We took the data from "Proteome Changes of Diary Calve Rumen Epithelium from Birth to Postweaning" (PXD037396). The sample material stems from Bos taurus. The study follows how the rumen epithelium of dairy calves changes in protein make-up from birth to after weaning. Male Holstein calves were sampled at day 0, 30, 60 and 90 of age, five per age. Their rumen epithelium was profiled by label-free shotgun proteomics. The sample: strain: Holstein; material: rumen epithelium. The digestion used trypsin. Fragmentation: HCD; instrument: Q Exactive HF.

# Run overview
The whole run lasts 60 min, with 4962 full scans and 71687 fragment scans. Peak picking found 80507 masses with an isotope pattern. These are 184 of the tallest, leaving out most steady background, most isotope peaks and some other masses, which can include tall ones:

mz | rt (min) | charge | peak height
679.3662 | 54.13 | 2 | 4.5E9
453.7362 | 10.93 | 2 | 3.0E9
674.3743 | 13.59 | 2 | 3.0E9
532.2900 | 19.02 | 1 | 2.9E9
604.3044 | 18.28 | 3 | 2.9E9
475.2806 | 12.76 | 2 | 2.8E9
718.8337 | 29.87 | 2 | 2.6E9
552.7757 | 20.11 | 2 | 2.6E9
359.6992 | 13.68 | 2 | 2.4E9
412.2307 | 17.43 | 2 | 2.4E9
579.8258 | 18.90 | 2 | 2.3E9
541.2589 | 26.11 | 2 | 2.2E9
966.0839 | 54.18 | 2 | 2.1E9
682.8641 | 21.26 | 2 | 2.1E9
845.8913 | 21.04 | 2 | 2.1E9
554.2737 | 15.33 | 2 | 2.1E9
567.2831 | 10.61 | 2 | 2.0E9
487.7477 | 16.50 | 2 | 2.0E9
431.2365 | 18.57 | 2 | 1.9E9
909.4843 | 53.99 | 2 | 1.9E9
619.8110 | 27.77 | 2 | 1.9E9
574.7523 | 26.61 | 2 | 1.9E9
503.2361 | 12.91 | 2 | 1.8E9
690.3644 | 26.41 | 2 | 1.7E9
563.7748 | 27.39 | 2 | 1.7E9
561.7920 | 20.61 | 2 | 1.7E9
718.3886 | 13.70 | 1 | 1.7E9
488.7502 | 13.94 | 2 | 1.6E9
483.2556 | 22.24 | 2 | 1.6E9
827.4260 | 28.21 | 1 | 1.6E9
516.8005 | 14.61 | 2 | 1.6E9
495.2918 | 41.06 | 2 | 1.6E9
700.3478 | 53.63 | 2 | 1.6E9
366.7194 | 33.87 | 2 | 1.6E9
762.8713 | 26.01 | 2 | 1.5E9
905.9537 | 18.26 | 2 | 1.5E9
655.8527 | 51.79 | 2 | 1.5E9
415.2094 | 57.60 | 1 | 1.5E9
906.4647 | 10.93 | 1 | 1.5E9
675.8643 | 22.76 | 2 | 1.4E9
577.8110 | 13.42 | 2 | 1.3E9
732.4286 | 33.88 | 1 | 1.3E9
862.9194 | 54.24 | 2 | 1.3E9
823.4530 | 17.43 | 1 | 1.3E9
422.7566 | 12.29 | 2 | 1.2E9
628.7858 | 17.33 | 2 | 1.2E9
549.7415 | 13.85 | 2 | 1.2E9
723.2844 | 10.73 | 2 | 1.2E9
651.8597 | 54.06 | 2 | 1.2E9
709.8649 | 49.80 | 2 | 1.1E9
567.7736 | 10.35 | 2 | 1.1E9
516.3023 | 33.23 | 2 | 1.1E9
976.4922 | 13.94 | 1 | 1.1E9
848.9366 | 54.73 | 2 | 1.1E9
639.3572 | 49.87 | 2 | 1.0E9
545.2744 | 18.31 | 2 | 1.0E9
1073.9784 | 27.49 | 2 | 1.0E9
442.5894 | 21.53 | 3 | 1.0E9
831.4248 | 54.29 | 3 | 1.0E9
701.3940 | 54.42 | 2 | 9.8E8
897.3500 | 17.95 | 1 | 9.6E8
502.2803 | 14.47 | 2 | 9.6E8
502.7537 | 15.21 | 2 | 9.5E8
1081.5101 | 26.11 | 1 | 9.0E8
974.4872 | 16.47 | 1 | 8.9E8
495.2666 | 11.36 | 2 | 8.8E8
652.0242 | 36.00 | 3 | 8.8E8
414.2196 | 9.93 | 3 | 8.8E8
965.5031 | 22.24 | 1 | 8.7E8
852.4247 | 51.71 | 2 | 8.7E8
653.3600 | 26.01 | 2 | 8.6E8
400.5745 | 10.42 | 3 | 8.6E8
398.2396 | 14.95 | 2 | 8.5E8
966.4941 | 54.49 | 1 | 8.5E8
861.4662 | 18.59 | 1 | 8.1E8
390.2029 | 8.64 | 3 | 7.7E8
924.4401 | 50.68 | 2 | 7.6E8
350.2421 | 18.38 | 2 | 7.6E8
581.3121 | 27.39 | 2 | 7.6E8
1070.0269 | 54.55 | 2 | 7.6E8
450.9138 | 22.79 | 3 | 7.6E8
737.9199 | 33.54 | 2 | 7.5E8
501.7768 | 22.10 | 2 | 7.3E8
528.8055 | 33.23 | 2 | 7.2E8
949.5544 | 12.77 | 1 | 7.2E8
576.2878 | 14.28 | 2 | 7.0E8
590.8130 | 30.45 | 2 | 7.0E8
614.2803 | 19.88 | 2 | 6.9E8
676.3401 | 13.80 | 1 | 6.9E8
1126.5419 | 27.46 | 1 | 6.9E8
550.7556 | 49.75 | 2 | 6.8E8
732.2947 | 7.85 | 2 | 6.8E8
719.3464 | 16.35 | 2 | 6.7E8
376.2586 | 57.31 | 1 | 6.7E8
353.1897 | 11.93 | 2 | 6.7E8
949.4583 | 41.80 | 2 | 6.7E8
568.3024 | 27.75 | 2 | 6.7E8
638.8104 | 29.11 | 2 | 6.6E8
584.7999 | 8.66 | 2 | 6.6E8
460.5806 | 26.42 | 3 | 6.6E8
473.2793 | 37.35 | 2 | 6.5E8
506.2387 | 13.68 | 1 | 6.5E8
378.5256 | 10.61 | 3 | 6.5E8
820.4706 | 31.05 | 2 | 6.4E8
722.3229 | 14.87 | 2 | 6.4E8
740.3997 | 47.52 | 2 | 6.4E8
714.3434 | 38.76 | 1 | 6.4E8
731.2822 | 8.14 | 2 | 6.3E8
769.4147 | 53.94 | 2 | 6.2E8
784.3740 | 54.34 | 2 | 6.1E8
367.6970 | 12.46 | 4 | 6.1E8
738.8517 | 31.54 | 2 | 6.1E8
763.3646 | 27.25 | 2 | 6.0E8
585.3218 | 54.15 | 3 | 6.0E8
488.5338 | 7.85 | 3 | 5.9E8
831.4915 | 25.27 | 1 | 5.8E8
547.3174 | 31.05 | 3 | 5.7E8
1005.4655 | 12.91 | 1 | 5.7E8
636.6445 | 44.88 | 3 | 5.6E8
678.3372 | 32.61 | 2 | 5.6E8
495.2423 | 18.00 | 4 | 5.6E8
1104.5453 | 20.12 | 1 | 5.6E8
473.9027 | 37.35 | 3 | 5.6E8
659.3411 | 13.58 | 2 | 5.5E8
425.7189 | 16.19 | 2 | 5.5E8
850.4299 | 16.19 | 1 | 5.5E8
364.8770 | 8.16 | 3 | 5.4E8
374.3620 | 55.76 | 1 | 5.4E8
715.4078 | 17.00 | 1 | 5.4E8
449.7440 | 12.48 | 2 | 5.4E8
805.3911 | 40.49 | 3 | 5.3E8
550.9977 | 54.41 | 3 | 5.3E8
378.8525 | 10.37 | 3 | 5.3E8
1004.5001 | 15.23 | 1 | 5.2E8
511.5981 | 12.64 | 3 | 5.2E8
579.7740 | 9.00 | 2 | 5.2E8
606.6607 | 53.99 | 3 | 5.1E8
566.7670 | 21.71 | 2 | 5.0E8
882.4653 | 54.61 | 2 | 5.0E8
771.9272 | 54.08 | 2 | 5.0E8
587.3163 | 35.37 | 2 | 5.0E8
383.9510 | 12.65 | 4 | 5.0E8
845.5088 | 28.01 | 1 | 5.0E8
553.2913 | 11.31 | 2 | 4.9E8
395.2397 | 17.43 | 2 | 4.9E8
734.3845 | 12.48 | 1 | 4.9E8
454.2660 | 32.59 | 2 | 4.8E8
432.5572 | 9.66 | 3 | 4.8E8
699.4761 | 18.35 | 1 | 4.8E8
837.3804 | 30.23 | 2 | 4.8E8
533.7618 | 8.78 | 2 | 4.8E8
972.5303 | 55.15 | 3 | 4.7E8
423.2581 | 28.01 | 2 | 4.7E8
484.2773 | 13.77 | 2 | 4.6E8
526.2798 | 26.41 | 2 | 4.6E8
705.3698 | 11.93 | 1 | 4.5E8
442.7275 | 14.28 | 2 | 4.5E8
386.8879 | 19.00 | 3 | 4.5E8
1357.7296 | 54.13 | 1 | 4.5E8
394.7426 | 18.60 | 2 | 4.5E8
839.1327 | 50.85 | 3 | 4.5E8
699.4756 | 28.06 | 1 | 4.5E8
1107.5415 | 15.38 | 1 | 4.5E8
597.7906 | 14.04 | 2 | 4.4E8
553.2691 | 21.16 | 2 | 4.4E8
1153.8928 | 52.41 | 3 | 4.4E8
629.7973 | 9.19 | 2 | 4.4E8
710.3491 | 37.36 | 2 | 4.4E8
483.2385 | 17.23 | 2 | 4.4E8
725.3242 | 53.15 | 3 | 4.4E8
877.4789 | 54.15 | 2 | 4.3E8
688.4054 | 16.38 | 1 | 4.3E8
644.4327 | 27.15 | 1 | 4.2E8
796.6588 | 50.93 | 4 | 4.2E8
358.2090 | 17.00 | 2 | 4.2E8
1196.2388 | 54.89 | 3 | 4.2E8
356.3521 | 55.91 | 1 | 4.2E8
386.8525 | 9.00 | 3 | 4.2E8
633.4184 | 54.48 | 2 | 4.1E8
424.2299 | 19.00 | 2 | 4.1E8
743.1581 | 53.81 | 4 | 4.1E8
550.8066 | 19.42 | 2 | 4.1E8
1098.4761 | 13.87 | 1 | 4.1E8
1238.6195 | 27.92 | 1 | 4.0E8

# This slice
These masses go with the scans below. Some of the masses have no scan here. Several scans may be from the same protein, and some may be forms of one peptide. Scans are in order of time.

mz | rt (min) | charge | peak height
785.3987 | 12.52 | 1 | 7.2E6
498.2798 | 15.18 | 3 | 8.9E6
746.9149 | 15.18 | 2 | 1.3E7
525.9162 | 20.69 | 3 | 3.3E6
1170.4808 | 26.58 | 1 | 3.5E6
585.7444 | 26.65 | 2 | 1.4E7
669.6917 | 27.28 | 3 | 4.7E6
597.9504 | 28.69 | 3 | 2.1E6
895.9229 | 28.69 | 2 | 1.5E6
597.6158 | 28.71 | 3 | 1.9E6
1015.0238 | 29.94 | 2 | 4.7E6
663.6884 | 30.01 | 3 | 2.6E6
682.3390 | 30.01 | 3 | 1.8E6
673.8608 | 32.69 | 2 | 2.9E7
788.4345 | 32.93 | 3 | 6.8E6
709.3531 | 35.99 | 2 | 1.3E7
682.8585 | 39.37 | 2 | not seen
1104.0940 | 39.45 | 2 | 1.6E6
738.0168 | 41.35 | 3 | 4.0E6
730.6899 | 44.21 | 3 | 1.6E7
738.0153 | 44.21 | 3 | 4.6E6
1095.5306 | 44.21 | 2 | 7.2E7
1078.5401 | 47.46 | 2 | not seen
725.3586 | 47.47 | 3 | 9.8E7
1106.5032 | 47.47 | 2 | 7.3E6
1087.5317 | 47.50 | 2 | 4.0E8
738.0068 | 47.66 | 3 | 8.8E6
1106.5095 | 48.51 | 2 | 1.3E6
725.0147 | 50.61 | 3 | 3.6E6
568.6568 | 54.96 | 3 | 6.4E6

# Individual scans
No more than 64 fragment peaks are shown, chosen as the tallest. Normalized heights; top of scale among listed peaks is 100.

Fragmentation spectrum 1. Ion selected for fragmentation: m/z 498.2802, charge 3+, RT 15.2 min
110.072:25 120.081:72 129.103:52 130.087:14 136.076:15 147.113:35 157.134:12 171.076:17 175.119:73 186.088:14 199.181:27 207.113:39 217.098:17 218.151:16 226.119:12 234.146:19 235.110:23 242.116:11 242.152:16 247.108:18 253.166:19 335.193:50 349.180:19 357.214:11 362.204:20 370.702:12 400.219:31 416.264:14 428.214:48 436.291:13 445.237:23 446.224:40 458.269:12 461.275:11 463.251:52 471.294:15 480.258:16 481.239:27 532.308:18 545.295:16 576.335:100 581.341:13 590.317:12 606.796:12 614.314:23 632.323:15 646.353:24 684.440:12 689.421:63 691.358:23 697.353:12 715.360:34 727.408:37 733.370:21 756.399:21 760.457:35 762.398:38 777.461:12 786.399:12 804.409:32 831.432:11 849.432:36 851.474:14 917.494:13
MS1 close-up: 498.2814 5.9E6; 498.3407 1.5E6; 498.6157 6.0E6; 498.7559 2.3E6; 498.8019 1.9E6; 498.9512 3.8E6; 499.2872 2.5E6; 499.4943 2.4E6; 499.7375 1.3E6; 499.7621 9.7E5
Fragment ions: 576.335 -> y5 | 689.421 -> y6 | 463.251 -> y4 | 129.103 -> y1-H2O | 335.193 -> y3 | 446.224 -> y4-NH3 | 760.457 -> y7 | 147.113 -> y1 | 715.360 -> b7-H2O | 804.409 -> b8 | 614.314 -> b6-H2O | 445.237 -> y4-H2O | 733.370 -> b7 | 234.146 -> y2 | 545.295 -> b5 | 632.323 -> b6 | 130.087 -> y1-NH3 | 917.494 -> b9 | 786.399 -> b8-H2O | 357.214 -> b3
Likeliest peptide: KEVTSSTALIQTSK
P(correct): 0.99
From: IF rod domain-containing protein (KRT13, A0A3Q1LJB2)

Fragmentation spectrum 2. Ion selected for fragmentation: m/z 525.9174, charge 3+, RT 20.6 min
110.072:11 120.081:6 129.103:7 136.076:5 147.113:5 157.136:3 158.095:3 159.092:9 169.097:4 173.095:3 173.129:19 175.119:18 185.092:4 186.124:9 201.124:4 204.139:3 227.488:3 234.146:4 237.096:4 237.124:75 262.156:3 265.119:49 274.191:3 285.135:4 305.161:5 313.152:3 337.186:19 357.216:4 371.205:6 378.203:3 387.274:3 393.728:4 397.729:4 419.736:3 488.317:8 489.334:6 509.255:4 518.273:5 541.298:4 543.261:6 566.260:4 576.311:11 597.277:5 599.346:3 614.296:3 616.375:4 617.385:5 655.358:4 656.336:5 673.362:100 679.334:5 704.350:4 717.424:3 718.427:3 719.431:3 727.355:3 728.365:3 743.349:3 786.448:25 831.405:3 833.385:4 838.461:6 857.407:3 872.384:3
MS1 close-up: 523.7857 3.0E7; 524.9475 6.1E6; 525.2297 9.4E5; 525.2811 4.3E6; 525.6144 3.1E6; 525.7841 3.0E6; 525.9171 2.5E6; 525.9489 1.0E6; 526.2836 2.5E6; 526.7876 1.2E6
Fragment ions: 110.072 -> imm. H | 159.092 -> imm. W | 129.103 -> y1-H2O | 371.205 -> y3 | 543.261 -> b4 | 120.081 -> imm. F | 518.273 -> y4 | 147.113 -> y1 | 597.277 -> b5-NH3 | 704.350 -> y5 | 234.146 -> y2 | 833.385 -> y6 | 743.349 -> b6 | 614.296 -> b5 | 872.384 -> b7
Likeliest peptide: N[+0.9840]RRDAEEWFHSK
P(correct): 0.30
Also possible: NR[+0.9840]RDAEEWFHSK (confidence 0.10)
The fragments leave the site open.
From: IF rod domain-containing protein (KRT13, A0A3Q1LJB2), if the peptide is right

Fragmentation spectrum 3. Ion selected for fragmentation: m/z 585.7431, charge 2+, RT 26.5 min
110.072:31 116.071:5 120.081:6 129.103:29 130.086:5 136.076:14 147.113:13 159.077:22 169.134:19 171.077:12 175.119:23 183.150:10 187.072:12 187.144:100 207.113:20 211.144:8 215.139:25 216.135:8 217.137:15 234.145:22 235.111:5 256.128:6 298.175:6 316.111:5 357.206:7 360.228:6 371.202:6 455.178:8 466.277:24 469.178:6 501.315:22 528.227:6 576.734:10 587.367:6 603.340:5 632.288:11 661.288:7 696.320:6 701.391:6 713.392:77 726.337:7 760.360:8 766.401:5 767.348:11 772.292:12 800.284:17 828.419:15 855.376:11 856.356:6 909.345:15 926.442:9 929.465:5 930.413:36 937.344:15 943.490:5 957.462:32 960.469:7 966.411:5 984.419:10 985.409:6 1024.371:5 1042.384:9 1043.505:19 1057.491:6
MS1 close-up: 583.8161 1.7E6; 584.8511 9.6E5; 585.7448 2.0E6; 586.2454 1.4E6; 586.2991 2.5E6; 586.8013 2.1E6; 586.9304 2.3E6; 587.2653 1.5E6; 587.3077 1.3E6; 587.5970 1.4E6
Fragment ions: 110.072 -> imm. H | 129.103 -> y1-H2O | 234.145 -> y2 | 159.077 -> a2 | 800.284 -> b6 | 937.344 -> b7 | 909.345 -> a7 | 147.113 -> y1 | 187.072 -> b2 | 772.292 -> a6 | 855.376 -> y6 | 984.419 -> y7 | 576.734 -> precursor-H2O(2+) | 216.135 -> y2-H2O | 528.227 -> y8(2+) | 371.202 -> y3 | 120.081 -> imm. F | 469.178 -> b7(2+) | 966.411 -> y7-H2O | 316.111 -> b3 | 1024.371 -> b8 | 130.086 -> y1-NH3
Likeliest peptide: DAEEWFHSK with a sodium ion in place of a proton (+21.982 Da); the site is not settled
P(correct): 0.90
From: IF rod domain-containing protein (KRT13, A0A3Q1LJB2)

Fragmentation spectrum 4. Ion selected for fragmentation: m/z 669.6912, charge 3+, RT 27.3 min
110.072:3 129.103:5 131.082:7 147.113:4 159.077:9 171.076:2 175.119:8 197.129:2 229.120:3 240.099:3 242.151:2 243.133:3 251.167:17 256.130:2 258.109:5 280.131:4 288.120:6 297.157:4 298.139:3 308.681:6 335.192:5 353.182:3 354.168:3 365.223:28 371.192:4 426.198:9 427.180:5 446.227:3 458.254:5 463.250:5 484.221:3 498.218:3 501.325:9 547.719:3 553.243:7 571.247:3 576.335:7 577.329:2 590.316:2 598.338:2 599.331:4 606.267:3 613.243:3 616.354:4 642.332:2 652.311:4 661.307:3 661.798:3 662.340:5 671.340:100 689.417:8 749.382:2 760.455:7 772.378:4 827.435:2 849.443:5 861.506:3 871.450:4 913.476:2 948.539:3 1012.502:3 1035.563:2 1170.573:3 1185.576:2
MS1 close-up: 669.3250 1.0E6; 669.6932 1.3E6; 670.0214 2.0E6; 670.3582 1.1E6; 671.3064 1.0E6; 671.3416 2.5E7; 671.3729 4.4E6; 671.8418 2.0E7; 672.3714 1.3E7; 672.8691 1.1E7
Against scan 1, the neutral mass is about 514.23 Da heavier. Recurring here: that scan's y1, y3, y4, y5, y6 and y7. Moved by the same mass: that scan's b3 to 871.450 (b8 here).
Fragment ions: 159.077 -> b2 | 689.417 -> y6 | 760.455 -> y7 | 576.335 -> y5 | 131.082 -> a2 | 288.120 -> b3 | 129.103 -> y1-H2O | 335.192 -> y3 | 463.250 -> y4 | 772.378 -> b7 | 147.113 -> y1 | 871.450 -> b8 | 861.506 -> y8 | 948.539 -> y9 | 498.218 -> b5-NH3 | 446.227 -> y4-NH3 | 1035.563 -> y10
Likeliest peptide: SAELNKEVTSSTALIQTSK
P(correct): 0.99
From: IF rod domain-containing protein (KRT13, A0A3Q1LJB2)

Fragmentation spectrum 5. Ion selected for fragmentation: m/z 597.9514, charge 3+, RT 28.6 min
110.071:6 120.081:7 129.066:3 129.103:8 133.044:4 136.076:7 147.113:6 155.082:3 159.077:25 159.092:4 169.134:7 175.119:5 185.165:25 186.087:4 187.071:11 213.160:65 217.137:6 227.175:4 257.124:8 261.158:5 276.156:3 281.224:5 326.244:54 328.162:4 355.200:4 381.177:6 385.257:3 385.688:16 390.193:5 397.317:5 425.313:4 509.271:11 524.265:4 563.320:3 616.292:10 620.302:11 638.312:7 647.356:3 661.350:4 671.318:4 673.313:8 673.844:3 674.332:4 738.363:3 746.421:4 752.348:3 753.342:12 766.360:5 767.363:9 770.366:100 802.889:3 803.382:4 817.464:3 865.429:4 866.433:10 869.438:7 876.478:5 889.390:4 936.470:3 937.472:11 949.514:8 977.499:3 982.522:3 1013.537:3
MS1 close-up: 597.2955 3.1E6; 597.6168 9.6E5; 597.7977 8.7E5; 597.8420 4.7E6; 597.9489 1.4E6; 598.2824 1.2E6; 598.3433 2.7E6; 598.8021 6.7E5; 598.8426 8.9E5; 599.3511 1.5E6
Fragment ions: 159.077 -> a2 | 187.071 -> b2 | 129.103 -> y1-H2O | 120.081 -> imm. F | 147.113 -> y1 | 110.071 -> imm. H | 261.158 -> y2 | 876.478 -> y8 | 159.092 -> imm. W | 661.350 -> y6 | 802.889 -> y13(2+) | 1013.537 -> y9 | 673.844 -> y11(2+) | 738.363 -> y12(2+)
Likeliest peptide: DAEEWFHSKSAELNK as its M+1 isotope
P(correct): 0.90
From: IF rod domain-containing protein (KRT13, A0A3Q1LJB2)

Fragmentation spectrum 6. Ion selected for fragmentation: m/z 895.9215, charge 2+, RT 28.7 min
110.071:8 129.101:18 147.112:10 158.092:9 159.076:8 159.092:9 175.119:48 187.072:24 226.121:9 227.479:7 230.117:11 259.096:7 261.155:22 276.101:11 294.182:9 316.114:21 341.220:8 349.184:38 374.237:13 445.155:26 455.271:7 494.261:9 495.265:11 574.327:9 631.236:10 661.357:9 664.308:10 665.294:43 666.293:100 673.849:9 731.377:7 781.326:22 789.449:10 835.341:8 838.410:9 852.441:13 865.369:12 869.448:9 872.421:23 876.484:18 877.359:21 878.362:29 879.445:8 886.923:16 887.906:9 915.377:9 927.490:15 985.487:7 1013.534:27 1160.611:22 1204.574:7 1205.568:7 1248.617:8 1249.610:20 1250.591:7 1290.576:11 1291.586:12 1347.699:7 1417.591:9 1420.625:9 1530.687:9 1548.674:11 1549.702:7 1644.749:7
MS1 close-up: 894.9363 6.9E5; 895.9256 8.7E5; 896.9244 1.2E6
Relative to scan 3, this peptide measures about 620.36 Da heavier. Shared peaks include scan 3's b2, b3 and y1. Shifted by that mass, divided by the ion's charge: that scan's b8 to 1644.749 (b14 here), y8(2+) to 838.410 (y14(2+) here).
Fragment ions: 1013.534 -> y9 | 445.155 -> b4 | 187.072 -> b2 | 1160.611 -> y10 | 261.155 -> y2 | 316.114 -> b3 | 876.484 -> y8 | 129.101 -> y1-H2O | 886.923 -> precursor-H2O(2+) | 374.237 -> y3 | 147.112 -> y1 | 631.236 -> b5 | 789.449 -> y7 | 915.377 -> b7 | 159.092 -> imm. W | 1417.591 -> b12 | 673.849 -> y11(2+) | 661.357 -> y6 | 1530.687 -> b13 | 574.327 -> y5 | 838.410 -> y14(2+) | 110.071 -> imm. H | 159.076 -> a2 | 1644.749 -> b14
Likeliest peptide: DAEEWFHSKSAELNK
P(correct): 0.99
From: IF rod domain-containing protein (KRT13, A0A3Q1LJB2)

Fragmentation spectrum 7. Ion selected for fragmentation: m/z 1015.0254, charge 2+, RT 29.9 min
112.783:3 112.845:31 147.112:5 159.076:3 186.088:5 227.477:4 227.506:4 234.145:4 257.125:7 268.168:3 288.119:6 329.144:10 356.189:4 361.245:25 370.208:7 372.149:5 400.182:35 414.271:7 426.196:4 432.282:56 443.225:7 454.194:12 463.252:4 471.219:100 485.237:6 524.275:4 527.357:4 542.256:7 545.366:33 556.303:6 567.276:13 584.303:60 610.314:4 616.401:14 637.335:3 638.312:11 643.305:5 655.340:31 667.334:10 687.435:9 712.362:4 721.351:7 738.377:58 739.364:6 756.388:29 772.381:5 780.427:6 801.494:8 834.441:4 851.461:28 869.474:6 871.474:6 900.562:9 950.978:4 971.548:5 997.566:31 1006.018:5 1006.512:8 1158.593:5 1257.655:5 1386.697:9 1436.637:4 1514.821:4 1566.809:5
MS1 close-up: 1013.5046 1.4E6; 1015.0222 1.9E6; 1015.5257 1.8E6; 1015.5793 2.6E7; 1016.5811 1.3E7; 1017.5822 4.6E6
Fragment ions: nothing assigned
Likeliest peptide: not identified

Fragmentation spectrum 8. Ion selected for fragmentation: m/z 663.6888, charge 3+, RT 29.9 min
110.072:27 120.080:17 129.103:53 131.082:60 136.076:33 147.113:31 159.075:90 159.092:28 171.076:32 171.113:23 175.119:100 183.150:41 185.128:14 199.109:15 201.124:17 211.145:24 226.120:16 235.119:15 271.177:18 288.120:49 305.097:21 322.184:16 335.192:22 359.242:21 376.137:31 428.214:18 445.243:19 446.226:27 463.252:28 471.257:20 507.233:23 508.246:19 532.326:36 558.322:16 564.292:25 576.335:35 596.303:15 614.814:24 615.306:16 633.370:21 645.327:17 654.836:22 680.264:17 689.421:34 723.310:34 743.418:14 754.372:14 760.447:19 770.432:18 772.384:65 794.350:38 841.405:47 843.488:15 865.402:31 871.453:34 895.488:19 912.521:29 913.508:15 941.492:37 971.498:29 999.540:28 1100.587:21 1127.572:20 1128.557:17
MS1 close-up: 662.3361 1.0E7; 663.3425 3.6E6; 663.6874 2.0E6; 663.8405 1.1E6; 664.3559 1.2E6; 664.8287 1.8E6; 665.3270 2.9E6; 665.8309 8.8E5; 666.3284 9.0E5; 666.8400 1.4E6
Relative to scan 4, the neutral mass is about 18.01 Da lighter. Recurring here: that scan's b7, b8, y1, y3, y4, y5, y6 and y7. Shifted by that mass: scan 4's y8 to 843.488.
Fragment ions: 159.075 -> b2 | 772.384 -> b7 | 131.082 -> a2 | 129.103 -> y1-H2O | 288.120 -> b3 | 576.335 -> y5 | 689.421 -> y6 | 871.453 -> b8 | 171.076 -> int ST[-18.0106] | 147.113 -> y1 | 912.521 -> y9-H2O | 999.540 -> y10-H2O | 463.252 -> y4 | 159.092 -> y3-H2O(2+) | 446.226 -> y4-NH3 | 335.192 -> y3 | 1100.587 -> y11-H2O | 471.257 -> int NKEV | 445.243 -> y4-H2O | 760.447 -> y7 | 428.214 -> int AELN | 201.124 -> int VT | 1128.557 -> b11-H2O | 558.322 -> y5-H2O | 615.306 -> b12(2+) | 843.488 -> y8 | 913.508 -> y9-NH3 | 185.128 -> int AL | 754.372 -> b7-H2O
Likeliest peptide: SAELNKEVTSST[-18.0106]ALIQTSK
P(correct): 0.80
Also possible: SAELNKEVTSS[-18.0106]TALIQTSK (confidence 0.05)
The fragments leave the site open.
From: IF rod domain-containing protein (KRT13, A0A3Q1LJB2)

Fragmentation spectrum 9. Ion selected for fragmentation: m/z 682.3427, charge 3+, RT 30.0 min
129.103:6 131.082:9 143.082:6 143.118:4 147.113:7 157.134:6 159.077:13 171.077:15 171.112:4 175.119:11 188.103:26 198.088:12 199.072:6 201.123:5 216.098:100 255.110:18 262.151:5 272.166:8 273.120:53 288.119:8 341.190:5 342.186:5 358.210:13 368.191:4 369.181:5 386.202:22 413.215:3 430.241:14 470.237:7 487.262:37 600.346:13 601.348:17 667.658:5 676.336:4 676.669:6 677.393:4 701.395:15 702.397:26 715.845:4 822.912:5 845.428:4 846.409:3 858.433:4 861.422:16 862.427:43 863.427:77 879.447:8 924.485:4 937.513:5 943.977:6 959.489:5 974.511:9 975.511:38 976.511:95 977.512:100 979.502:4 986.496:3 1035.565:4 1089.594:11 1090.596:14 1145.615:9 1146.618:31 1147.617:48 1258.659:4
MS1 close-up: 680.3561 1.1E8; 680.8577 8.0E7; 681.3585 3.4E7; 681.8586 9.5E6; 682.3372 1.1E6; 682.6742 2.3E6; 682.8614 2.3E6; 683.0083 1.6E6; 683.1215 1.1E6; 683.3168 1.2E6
Fragment ions: 159.077 -> b2 | 131.082 -> a2 | 879.447 -> y16(2+) | 288.119 -> b3 | 147.113 -> y1 | 129.103 -> y1-H2O | 676.669 -> precursor-NH3(3+) | 943.977 -> y17(2+) | 822.912 -> y15(2+) | 676.336 -> precursor-H2O(3+) | 1035.565 -> y10 | 979.502 -> y18(2+)
Likeliest peptide: SAELNKEVTSSTALIQTSK, carrying a calcium ion in place of two protons (+37.947 Da) at an undetermined site
P(correct): 0.30
From: IF rod domain-containing protein (KRT13, A0A3Q1LJB2), if the peptide is right

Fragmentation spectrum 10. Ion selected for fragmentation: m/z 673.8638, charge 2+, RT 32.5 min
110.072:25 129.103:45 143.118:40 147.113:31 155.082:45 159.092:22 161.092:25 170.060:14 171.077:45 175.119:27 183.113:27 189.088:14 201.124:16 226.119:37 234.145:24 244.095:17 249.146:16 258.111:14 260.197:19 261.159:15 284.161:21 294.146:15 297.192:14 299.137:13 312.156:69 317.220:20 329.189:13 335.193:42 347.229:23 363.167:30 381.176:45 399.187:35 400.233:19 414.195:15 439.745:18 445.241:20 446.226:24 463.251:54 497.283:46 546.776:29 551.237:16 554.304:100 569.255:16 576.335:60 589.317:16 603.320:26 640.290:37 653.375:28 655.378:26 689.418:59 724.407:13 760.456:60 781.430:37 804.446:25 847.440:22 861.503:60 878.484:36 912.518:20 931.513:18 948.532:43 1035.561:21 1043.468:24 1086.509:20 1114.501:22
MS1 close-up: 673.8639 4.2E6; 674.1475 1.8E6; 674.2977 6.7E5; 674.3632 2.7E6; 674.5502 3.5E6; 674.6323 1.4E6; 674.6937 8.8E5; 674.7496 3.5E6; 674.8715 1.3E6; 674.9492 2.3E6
Relative to scan 1, this peptide measures about 146.11 Da lighter. Shared peaks include scan 1's y1, y2, y3, y4, y5, y6 and y7. Shifted by that mass: scan 1's b5 to 399.187 (b4 here).
Fragment ions: 312.156 -> b3 | 760.456 -> y7 | 861.503 -> y8 | 576.335 -> y5 | 689.418 -> y6 | 463.251 -> y4 | 129.103 -> y1-H2O | 381.176 -> b4-H2O | 171.077 -> int T[-18.0106]S | 948.532 -> y9 | 335.193 -> y3 | 640.290 -> b7-H2O | 399.187 -> b4 | 147.113 -> y1 | 183.113 -> int VT[-18.0106] | 161.092 -> int ST-CO | 446.226 -> y4-NH3 | 234.145 -> y2 | 284.161 -> a3 | 1035.561 -> y10 | 445.241 -> y4-H2O | 931.513 -> y9-NH3 | 569.255 -> b6-H2O | 201.124 -> a2 | 294.146 -> b3-H2O | 189.088 -> int ST | 258.111 -> int T[-18.0106]SS
Likeliest peptide: EVT[-18.0106]SSTALIQTSK
P(correct): 0.50
Also possible: E[-18.0106]VTSSTALIQTSK (confidence 0.35)
The fragments leave the site open.
From: IF rod domain-containing protein (KRT13, A0A3Q1LJB2)

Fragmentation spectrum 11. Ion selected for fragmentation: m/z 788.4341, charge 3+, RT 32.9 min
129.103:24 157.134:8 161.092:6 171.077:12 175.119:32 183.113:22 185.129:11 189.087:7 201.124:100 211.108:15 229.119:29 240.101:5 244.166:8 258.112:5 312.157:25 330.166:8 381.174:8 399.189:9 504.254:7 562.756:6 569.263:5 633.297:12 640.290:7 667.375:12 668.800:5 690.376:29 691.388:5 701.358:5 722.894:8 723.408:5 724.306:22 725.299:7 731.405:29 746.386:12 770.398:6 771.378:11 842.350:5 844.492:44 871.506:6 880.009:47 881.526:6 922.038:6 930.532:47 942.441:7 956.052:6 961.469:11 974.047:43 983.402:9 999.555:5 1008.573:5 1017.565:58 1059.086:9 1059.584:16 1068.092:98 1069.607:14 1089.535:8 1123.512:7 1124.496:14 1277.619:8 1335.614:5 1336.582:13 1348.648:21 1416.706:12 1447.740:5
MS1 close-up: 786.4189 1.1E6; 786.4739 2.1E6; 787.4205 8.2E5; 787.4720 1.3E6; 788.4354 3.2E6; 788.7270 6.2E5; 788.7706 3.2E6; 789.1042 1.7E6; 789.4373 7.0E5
Fragment ions: 201.124 -> a2 | 1068.092 -> y19(2+) | 1017.565 -> y8 | 930.532 -> y16(2+) | 880.009 -> y15(2+) | 844.492 -> y14(2+) | 974.047 -> y17(2+) | 175.119 -> y1 | 731.405 -> y12(2+) | 229.119 -> b2 | 312.157 -> b3-H2O | 1059.584 -> y19-NH3(2+) | 211.108 -> b2-H2O | 171.077 -> int TS-H2O | 667.375 -> y11(2+) | 185.129 -> int AL | 1059.086 -> y19-H2O(2+) | 399.189 -> b4-H2O | 157.134 -> int AL-CO | 722.894 -> y12-NH3(2+) | 330.166 -> b3 | 189.087 -> int TS | 161.092 -> int TS-CO | 999.555 -> y8-H2O
Likeliest peptide: EVTSSTALIQTSKTEITELRR
P(correct): 0.99
From: IF rod domain-containing protein (KRT13, A0A3Q1LJB2)

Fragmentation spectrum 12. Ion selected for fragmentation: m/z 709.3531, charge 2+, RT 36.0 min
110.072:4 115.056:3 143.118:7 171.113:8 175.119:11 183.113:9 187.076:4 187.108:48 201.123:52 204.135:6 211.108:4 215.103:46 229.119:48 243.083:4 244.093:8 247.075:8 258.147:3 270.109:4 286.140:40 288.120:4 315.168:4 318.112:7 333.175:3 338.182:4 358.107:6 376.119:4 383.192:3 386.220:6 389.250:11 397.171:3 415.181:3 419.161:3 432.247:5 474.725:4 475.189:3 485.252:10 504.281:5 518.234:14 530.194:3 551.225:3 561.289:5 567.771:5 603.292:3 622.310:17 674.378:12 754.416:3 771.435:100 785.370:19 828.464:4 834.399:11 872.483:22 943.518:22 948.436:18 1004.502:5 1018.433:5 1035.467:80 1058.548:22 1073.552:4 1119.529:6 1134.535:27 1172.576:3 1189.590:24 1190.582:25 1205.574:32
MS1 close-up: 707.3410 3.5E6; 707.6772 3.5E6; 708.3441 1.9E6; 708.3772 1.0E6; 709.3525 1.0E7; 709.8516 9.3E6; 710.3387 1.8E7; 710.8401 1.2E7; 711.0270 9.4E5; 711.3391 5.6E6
Fragment ions: 771.435 -> y7 | 201.123 -> a2 | 229.119 -> b2 | 286.140 -> int GID | 1189.590 -> y11 | 1058.548 -> y10 | 872.483 -> y8 | 943.518 -> y9 | 674.378 -> y6 | 389.250 -> y3 | 175.119 -> y1 | 318.112 -> int MDA | 358.107 -> int EMD-H2O | 386.220 -> y7(2+) | 504.281 -> y4 | 288.120 -> int DAT | 270.109 -> int DAT-H2O | 376.119 -> int EMD | 211.108 -> b2-H2O | 754.416 -> y7-NH3 | 475.189 -> b4 | 419.161 -> int MDAT | 383.192 -> int PGID
Likeliest peptide: VEMDATPGIDLTR
P(correct): 0.99
From: IF rod domain-containing protein (KRT13, A0A3Q1LJB2)

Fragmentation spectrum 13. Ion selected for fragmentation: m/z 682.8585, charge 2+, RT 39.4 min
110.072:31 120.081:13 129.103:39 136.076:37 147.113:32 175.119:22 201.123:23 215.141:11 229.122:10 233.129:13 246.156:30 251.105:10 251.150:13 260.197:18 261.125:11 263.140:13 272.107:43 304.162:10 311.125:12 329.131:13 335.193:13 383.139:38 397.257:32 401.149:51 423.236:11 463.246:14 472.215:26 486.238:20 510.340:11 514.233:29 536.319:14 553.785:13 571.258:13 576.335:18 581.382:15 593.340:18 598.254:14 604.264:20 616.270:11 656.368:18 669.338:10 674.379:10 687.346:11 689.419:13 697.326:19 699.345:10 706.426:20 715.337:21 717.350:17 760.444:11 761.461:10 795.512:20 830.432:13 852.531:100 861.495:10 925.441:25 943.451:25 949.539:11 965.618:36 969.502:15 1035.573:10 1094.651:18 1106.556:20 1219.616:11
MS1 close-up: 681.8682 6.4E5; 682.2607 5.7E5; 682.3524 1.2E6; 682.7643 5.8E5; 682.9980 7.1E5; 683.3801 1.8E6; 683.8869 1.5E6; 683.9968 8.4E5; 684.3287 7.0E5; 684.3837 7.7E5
Relative to scan 1, the neutral mass is about 128.12 Da lighter. Recurring here: that scan's y1, y3, y4, y5, y6 and y7.
Fragment ions: 129.103 -> y1-H2O | 147.113 -> y1 | 201.123 -> a2 | 576.335 -> y5 | 463.246 -> y4 | 689.419 -> y6 | 335.193 -> y3 | 760.444 -> y7 | 861.495 -> y8 | 229.122 -> b2 | 1035.573 -> y10
Likeliest peptide: EVTSSTALIQTSK
P(correct): 0.90
From: IF rod domain-containing protein (KRT13, A0A3Q1LJB2)

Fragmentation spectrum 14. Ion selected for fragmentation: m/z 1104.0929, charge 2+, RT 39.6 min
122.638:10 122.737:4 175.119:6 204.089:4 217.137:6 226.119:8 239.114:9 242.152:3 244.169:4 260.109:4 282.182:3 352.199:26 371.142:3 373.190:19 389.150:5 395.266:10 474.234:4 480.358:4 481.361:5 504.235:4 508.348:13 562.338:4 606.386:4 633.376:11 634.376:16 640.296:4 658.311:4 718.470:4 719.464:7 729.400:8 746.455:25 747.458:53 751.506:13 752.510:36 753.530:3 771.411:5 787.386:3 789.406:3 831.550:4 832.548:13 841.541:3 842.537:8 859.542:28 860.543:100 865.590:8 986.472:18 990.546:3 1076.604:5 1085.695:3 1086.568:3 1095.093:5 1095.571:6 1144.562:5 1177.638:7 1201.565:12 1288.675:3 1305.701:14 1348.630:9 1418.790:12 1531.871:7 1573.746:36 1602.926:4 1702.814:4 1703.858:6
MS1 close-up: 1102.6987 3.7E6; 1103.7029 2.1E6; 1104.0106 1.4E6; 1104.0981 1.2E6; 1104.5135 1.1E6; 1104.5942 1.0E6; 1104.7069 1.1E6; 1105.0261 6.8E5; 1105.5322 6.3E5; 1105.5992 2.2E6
Relative to scan 13, the neutral mass is about 842.47 Da heavier. Moved by the same mass: scan 13's y3 to 1177.638 (y10 here), y4 to 1305.701 (y11 here), y5 to 1418.790 (y12 here), y6 to 1531.871 (y13 here), y7 to 1602.926 (y14 here).
Fragment ions: 1305.701 -> y11 | 1418.790 -> y12 | 1531.871 -> y13 | 1177.638 -> y10 | 175.119 -> y1 | 1095.571 -> precursor-NH3(2+) | 1076.604 -> y9 | 1095.093 -> precursor-H2O(2+) | 1602.926 -> y14 | 504.235 -> b5 | 658.311 -> b7-H2O | 789.406 -> b8 | 1288.675 -> y11-NH3
Likeliest peptide: EVTSSTALIQTSKTEITELR
P(correct): 0.90
From: IF rod domain-containing protein (KRT13, A0A3Q1LJB2)
Apparently also in the isolation window: MIQMEPQFGGTPC[+57.0215]PETVQR (2+, m/z 1103.51): 373.190 -> b3 | 986.472 -> y8 | 1201.565 -> y11 | 1348.630 -> y12 | 1573.746 -> y14

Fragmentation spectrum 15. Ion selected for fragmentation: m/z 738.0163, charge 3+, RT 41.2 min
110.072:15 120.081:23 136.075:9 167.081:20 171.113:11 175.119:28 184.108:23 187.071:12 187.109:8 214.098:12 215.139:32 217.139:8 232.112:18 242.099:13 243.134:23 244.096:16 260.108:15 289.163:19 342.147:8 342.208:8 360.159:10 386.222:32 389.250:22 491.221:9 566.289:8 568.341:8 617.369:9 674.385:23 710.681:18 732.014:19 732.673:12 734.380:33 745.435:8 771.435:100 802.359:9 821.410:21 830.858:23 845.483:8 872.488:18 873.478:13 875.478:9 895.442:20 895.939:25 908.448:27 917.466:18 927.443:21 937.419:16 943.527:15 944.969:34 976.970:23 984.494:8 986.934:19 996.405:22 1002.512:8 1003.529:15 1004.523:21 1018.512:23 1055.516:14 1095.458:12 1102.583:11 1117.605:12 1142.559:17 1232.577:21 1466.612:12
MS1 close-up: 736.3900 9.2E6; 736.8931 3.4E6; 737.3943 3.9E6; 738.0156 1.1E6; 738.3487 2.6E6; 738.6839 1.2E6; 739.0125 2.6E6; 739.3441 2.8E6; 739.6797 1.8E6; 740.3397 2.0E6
Fragment ions: 771.435 -> y7 | 944.969 -> y18-CH4SO(2+) | 386.222 -> y7(2+) | 175.119 -> y1 | 895.939 -> y17-CH4SO(2+) isotope | 976.970 -> y18(2+) | 674.385 -> y6 | 389.250 -> y3 | 927.443 -> y17(2+) | 895.442 -> y17-CH4SO(2+) | 732.014 -> precursor-H2O(3+) | 872.488 -> y8 | 232.112 -> a2 | 943.527 -> y9 | 260.108 -> b2 | 242.099 -> b2-H2O | 617.369 -> y5 | 342.147 -> b3-NH3
Likeliest peptide: QMVGQVNVEM[+15.9949]DATPGIDLTR plus a sodium ion in place of a proton (+21.982 Da), site not determined
P(correct): 0.40
From: IF rod domain-containing protein (KRT13, A0A3Q1LJB2), if the peptide is right

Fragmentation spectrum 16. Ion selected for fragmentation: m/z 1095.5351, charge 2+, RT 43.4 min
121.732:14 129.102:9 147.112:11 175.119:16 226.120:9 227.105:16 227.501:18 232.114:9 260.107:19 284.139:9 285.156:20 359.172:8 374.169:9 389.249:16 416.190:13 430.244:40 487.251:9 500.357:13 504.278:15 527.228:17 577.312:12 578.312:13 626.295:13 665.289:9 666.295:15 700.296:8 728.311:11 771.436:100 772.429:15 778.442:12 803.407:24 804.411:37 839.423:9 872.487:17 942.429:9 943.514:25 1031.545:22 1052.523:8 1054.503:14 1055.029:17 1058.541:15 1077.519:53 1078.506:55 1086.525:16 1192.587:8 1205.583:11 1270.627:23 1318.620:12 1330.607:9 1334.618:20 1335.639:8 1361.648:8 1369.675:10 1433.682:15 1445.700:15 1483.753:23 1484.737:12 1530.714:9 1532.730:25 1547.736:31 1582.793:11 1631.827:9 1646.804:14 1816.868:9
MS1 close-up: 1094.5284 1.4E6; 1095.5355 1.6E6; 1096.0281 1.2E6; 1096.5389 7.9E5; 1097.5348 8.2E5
Relative to scan 12, this peptide measures about 772.36 Da heavier. The peaks in common include scan 12's y1, y3, y4, y7, y8, y9 and y10.
Fragment ions: 771.436 -> y7 | 1547.736 -> y14 | 943.514 -> y9 | 1270.627 -> y12-CH4SO | 285.156 -> int VGQ | 1334.618 -> y12 | 260.107 -> b2 | 527.228 -> b5-NH3 | 872.487 -> y8 | 1086.525 -> precursor-H2O(2+) | 175.119 -> y1 | 389.249 -> y3 | 1433.682 -> y13 | 504.278 -> y4 | 1058.541 -> y10 | 1646.804 -> y15 | 416.190 -> b4 | 626.295 -> b6-NH3 | 1205.583 -> y11 | 839.423 -> b8-NH3 | 1530.714 -> y14-NH3 | 232.114 -> a2 | 487.251 -> y4-NH3 | 359.172 -> b3
Likeliest peptide: QMVGQVNVEM[+15.9949]DATPGIDLTR
P(correct): 0.99
From: IF rod domain-containing protein (KRT13, A0A3Q1LJB2)

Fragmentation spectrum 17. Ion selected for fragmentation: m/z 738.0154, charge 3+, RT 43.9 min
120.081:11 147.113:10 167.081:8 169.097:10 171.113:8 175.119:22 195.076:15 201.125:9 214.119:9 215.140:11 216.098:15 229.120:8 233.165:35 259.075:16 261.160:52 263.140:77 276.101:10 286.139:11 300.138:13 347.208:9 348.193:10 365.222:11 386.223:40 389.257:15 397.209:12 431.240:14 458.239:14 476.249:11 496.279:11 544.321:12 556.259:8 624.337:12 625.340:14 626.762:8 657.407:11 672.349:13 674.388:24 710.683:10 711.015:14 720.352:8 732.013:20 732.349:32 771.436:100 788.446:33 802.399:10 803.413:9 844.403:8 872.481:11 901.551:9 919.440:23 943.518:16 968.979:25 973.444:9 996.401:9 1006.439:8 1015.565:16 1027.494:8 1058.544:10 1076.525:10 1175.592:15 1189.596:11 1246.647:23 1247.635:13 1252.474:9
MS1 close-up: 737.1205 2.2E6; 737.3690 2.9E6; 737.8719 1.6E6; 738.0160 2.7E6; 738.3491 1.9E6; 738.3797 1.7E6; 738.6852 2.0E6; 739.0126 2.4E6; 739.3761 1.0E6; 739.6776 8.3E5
Relative to scan 16, this peptide measures about 21.97 Da heavier. Shared peaks include that scan's y1, y3, y7, y8, y9 and y10.
Fragment ions: 771.436 -> y7 | 386.223 -> y7(2+) | 732.349 -> precursor-NH3(3+) | 968.979 -> y18(2+) | 674.388 -> y6 | 919.440 -> y17(2+) | 175.119 -> y1 | 732.013 -> precursor-H2O(3+) | 259.075 -> b2-NH3 | 943.518 -> y9 | 389.257 -> y3 | 1189.596 -> y11 | 496.279 -> int PGIDL | 872.481 -> y8 | 286.139 -> int GID | 276.101 -> b2 | 1058.544 -> y10 | 1252.474 -> b11-NH3 | 1006.439 -> b9-NH3 | 720.352 -> y13(2+)
Likeliest peptide: QM[+15.9949]VGQVNVEMDATPGIDLTR plus a sodium ion in place of a proton (+21.982 Da), site not determined
P(correct): 0.90
From: IF rod domain-containing protein (KRT13, A0A3Q1LJB2)

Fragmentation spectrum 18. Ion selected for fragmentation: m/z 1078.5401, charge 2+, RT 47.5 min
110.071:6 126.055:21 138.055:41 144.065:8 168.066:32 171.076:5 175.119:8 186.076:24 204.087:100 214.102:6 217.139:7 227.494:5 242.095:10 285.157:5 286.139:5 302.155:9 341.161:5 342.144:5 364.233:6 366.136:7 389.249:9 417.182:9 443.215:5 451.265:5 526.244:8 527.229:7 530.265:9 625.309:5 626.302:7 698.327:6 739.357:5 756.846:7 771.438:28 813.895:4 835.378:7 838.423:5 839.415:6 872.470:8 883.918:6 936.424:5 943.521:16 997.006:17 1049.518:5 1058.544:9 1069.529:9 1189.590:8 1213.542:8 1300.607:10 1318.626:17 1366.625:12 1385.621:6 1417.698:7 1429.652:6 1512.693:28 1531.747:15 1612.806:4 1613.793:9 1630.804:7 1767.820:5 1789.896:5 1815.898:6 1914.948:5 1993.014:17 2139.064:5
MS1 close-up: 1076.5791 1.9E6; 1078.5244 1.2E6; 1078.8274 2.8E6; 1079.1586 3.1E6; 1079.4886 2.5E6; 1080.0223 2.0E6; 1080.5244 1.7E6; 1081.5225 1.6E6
Fragment ions: nothing assigned
Likeliest peptide: no peptide assigned

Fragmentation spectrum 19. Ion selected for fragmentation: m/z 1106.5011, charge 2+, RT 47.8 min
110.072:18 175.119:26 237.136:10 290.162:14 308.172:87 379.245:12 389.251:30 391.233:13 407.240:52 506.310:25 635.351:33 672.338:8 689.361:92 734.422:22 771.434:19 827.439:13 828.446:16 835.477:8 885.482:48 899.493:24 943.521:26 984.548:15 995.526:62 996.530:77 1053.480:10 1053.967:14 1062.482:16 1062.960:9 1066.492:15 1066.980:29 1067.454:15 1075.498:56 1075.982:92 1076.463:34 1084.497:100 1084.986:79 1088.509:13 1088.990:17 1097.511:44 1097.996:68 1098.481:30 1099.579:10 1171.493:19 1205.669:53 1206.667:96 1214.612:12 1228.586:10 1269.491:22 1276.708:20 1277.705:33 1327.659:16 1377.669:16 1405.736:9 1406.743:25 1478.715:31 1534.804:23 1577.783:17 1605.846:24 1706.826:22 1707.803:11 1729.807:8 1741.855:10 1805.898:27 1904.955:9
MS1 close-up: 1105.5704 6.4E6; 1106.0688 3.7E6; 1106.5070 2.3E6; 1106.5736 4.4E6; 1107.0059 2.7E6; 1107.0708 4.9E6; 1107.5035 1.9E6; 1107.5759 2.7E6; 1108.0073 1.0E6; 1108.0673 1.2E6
Fragment ions: 1097.996 -> precursor-NH3(2+) | 1097.511 -> precursor-H2O(2+) | 175.119 -> y1 | 1214.612 -> y15
Likeliest peptide: DVYDRYGEAGVEGGGGGRAGGGR
P(correct): 0.35

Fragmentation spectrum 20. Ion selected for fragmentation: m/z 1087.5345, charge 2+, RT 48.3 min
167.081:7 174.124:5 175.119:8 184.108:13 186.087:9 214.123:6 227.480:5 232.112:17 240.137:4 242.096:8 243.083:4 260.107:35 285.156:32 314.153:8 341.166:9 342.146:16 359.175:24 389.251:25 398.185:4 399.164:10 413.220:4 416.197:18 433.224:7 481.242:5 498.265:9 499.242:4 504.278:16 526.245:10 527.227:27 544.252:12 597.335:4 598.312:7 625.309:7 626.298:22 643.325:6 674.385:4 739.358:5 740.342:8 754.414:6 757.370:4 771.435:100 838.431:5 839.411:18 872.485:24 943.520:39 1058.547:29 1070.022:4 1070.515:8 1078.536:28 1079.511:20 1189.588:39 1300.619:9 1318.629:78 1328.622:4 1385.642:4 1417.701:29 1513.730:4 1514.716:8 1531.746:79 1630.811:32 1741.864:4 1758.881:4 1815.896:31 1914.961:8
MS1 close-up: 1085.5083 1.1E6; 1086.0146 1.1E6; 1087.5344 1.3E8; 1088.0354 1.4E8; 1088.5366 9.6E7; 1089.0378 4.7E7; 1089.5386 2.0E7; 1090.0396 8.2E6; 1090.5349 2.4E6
Compared with scan 16, the neutral mass is about 16.00 Da lighter. Shared peaks include scan 16's b4, y1, y3, y4, y7, y8, y9 and y10. Shifted by that mass: that scan's y11 to 1189.588, y12 to 1318.629, y13 to 1417.701, y14 to 1531.746, y15 to 1630.811.
Fragment ions: 771.435 -> y7 | 1531.746 -> y14 | 1318.629 -> y12 | 1189.588 -> y11 | 943.520 -> y9 | 260.107 -> b2 | 1630.811 -> y15 | 285.156 -> int VGQ | 1815.896 -> y17 | 1058.547 -> y10 | 1417.701 -> y13 | 1078.536 -> precursor-H2O(2+) | 527.227 -> b5-NH3 | 389.251 -> y3 | 872.485 -> y8 | 359.175 -> b3 | 626.298 -> b6-NH3 | 416.197 -> b4 | 839.411 -> b8-NH3 | 232.112 -> a2 | 504.278 -> y4 | 342.146 -> b3-NH3 | 544.252 -> b5 | 526.245 -> b5-H2O | 186.087 -> int GQ | 341.166 -> b3-H2O | 1300.619 -> y12-H2O | 740.342 -> b7-NH3 | 175.119 -> y1 | 1914.961 -> y18 | 242.096 -> b2-H2O | 1514.716 -> y14-NH3 | 625.309 -> b6-H2O | 754.414 -> y7-NH3 | 643.325 -> b6 | 838.431 -> b8-H2O | 739.358 -> b7-H2O | 1758.881 -> y16 | 1513.730 -> y14-H2O | 757.370 -> b7 | 398.185 -> b4-H2O | 674.385 -> y6 | 243.083 -> b2-NH3
Likeliest peptide: QMVGQVNVEMDATPGIDLTR
P(correct): 0.99
From: IF rod domain-containing protein (KRT13, A0A3Q1LJB2)

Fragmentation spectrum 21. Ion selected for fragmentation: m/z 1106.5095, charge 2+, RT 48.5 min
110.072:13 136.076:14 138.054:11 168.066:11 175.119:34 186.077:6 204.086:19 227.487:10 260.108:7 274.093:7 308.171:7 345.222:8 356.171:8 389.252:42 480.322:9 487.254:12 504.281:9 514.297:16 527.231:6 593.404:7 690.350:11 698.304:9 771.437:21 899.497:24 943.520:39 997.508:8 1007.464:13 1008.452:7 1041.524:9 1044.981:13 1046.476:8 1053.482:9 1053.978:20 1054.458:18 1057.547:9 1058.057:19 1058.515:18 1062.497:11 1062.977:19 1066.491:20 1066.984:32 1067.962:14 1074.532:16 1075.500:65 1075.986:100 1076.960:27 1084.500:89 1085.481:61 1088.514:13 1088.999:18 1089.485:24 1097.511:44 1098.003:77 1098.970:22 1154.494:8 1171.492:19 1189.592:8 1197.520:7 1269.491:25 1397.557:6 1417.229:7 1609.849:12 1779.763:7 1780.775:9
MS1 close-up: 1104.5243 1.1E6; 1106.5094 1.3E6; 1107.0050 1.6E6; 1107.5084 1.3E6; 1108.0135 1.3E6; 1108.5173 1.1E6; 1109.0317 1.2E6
Fragment ions: 1098.003 -> precursor-NH3(2+) | 1097.511 -> precursor-H2O(2+) | 389.252 -> y3 | 943.520 -> y9 | 175.119 -> y1 | 1269.491 -> b11 | 771.437 -> y7 | 487.254 -> y4-NH3 | 504.281 -> y4 | 1041.524 -> y10-NH3 | 1154.494 -> b10 | 1189.592 -> y11 | 260.108 -> b2 | 527.231 -> b5-NH3
Likeliest peptide: QMVGQVNVEMDATPGIDLTR and a potassium ion in place of a proton (+37.956 Da), position not fixed by the fragments
P(correct): 0.40
From: IF rod domain-containing protein (KRT13, A0A3Q1LJB2), if the peptide is right

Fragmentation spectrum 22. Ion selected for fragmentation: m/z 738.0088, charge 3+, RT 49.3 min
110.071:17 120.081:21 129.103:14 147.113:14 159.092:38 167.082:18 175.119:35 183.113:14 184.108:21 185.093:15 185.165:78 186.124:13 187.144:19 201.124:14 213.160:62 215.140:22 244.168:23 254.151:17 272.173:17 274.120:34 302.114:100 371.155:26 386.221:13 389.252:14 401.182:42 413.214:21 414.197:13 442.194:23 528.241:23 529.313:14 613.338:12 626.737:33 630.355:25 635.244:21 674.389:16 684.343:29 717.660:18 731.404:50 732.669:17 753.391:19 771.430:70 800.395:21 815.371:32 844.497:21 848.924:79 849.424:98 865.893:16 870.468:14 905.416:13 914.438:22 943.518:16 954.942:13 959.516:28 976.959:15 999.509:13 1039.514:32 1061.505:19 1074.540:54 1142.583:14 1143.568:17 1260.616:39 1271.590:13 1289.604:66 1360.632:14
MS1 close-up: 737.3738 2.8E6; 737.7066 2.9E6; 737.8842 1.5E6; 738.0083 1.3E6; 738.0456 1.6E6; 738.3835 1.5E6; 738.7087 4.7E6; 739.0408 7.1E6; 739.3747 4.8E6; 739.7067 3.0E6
Fragment ions: 771.430 -> y7 | 175.119 -> y1 | 943.518 -> y9 | 674.389 -> y6 | 976.959 -> y18(2+) | 389.252 -> y3 | 386.221 -> y7(2+) | 186.124 -> y3-H2O(2+)
Likeliest peptide: QMVGQVNVEMDATPGIDLTR + a potassium ion in place of a proton (+37.956 Da) (site open)
P(correct): 0.40
From: IF rod domain-containing protein (KRT13, A0A3Q1LJB2), if the peptide is right

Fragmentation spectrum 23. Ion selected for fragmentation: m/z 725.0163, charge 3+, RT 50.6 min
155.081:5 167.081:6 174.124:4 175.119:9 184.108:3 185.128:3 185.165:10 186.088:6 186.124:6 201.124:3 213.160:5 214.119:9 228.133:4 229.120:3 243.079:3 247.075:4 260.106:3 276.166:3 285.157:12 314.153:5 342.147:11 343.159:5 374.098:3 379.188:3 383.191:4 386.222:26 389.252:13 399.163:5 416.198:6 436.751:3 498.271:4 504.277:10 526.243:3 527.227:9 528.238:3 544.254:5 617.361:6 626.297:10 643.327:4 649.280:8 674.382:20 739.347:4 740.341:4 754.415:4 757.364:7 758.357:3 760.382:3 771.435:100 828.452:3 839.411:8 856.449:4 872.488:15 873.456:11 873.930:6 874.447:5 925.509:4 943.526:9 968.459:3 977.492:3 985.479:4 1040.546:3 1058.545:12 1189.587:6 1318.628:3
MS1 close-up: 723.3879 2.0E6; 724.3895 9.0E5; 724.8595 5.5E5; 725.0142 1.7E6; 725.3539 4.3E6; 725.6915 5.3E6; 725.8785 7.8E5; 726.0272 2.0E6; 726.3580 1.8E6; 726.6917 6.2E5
Compared with scan 16, this peptide measures about 17.03 Da lighter. Recurring here: that scan's y1, y3, y4, y7, y8, y9 and y10. Moved by the same mass: that scan's b2 to 243.079, b3 to 342.147.
Fragment ions: 771.435 -> y7 | 386.222 -> y7(2+) | 674.382 -> y6 | 872.488 -> y8 | 389.252 -> y3 | 285.157 -> int VGQ | 1058.545 -> y10 | 342.147 -> b3 | 626.297 -> b6 | 504.277 -> y4 | 527.227 -> b5 | 175.119 -> y1 | 943.526 -> y9 | 214.119 -> int VN | 839.411 -> b8 | 186.088 -> int GQ | 617.361 -> y5 | 416.198 -> int MVGQ | 186.124 -> y3-H2O(2+) | 314.153 -> a3 | 155.081 -> int PG | 343.159 -> int NVE | 740.341 -> b7 | 383.191 -> int PGID | 754.415 -> y7-NH3 | 228.133 -> int QV | 925.509 -> y9-H2O | 243.079 -> b2 | 1040.546 -> y10-H2O | 436.751 -> y8(2+) | 229.120 -> int VE | 276.166 -> y2 | 968.459 -> b9 | 201.124 -> int VE-CO
Likeliest peptide: [-17.0265]-QMVGQVNVEM[+15.9949]DATPGIDLTR
P(correct): 0.99
From: IF rod domain-containing protein (KRT13, A0A3Q1LJB2)

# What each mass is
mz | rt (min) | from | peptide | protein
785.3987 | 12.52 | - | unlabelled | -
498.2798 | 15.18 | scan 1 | KEVTSSTALIQTSK | KRT13
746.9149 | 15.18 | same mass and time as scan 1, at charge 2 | KEVTSSTALIQTSK | KRT13
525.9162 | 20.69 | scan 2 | N[+0.9840]RRDAEEWFHSK (only a guess) | KRT13, if the peptide is right
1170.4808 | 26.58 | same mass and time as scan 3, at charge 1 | DAEEWFHSK, carrying a sodium ion in place of a proton (+21.982 Da) at an undetermined site | KRT13
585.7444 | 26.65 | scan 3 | DAEEWFHSK + a sodium ion in place of a proton (+21.982 Da) (site open) | KRT13
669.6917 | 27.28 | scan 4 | SAELNKEVTSSTALIQTSK | KRT13
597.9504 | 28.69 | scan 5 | DAEEWFHSKSAELNK as its M+1 isotope | KRT13
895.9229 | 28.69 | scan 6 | DAEEWFHSKSAELNK | KRT13
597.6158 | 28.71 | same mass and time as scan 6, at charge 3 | DAEEWFHSKSAELNK | KRT13
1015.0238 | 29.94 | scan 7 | unlabelled | -
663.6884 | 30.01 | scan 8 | SAELNKEVTSST[-18.0106]ALIQTSK (site uncertain) | KRT13
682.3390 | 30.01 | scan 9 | SAELNKEVTSSTALIQTSK with a calcium ion in place of two protons (+37.947 Da) (unlocalised) (only a guess) | KRT13, if the peptide is right
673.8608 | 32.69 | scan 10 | EVT[-18.0106]SSTALIQTSK (site uncertain) | KRT13
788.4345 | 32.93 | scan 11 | EVTSSTALIQTSKTEITELRR | KRT13
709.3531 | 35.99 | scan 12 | VEMDATPGIDLTR | KRT13
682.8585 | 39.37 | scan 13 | EVTSSTALIQTSK | KRT13
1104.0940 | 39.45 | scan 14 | EVTSSTALIQTSKTEITELR | KRT13
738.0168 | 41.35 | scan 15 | QMVGQVNVEM[+15.9949]DATPGIDLTR, carrying a sodium ion in place of a proton (+21.982 Da) at an undetermined site (only a guess) | KRT13, if the peptide is right
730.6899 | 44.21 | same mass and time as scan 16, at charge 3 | QMVGQVNVEM[+15.9949]DATPGIDLTR | KRT13
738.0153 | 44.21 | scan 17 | QM[+15.9949]VGQVNVEMDATPGIDLTR plus a sodium ion in place of a proton (+21.982 Da), site not determined | KRT13
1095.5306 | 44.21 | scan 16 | QMVGQVNVEM[+15.9949]DATPGIDLTR | KRT13
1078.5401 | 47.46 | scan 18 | unlabelled | -
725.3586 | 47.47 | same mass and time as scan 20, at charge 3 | QMVGQVNVEMDATPGIDLTR | KRT13
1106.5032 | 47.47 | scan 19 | DVYDRYGEAGVEGGGGGRAGGGR (only a guess) | -
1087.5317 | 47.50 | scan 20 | QMVGQVNVEMDATPGIDLTR | KRT13
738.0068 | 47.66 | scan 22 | QMVGQVNVEMDATPGIDLTR and a potassium ion in place of a proton (+37.956 Da), position not fixed by the fragments (only a guess) | KRT13, if the peptide is right
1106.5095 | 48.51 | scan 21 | QMVGQVNVEMDATPGIDLTR with a potassium ion in place of a proton (+37.956 Da) (unlocalised) (only a guess) | KRT13, if the peptide is right
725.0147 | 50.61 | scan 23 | [-17.0265]-QMVGQVNVEM[+15.9949]DATPGIDLTR | KRT13
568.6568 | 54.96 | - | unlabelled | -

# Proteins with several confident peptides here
- Scans 1, 3, 4, 5, 6, 8, 10, 11, 12, 13, 14, 16, 17, 20 and 23: 9 peptides of IF rod domain-containing protein (KRT13, A0A3Q1LJB2). These scans cover residues 249-268 and 287-322 of its 415 residues. Scans 2, 9, 15, 21 and 22 may belong here too.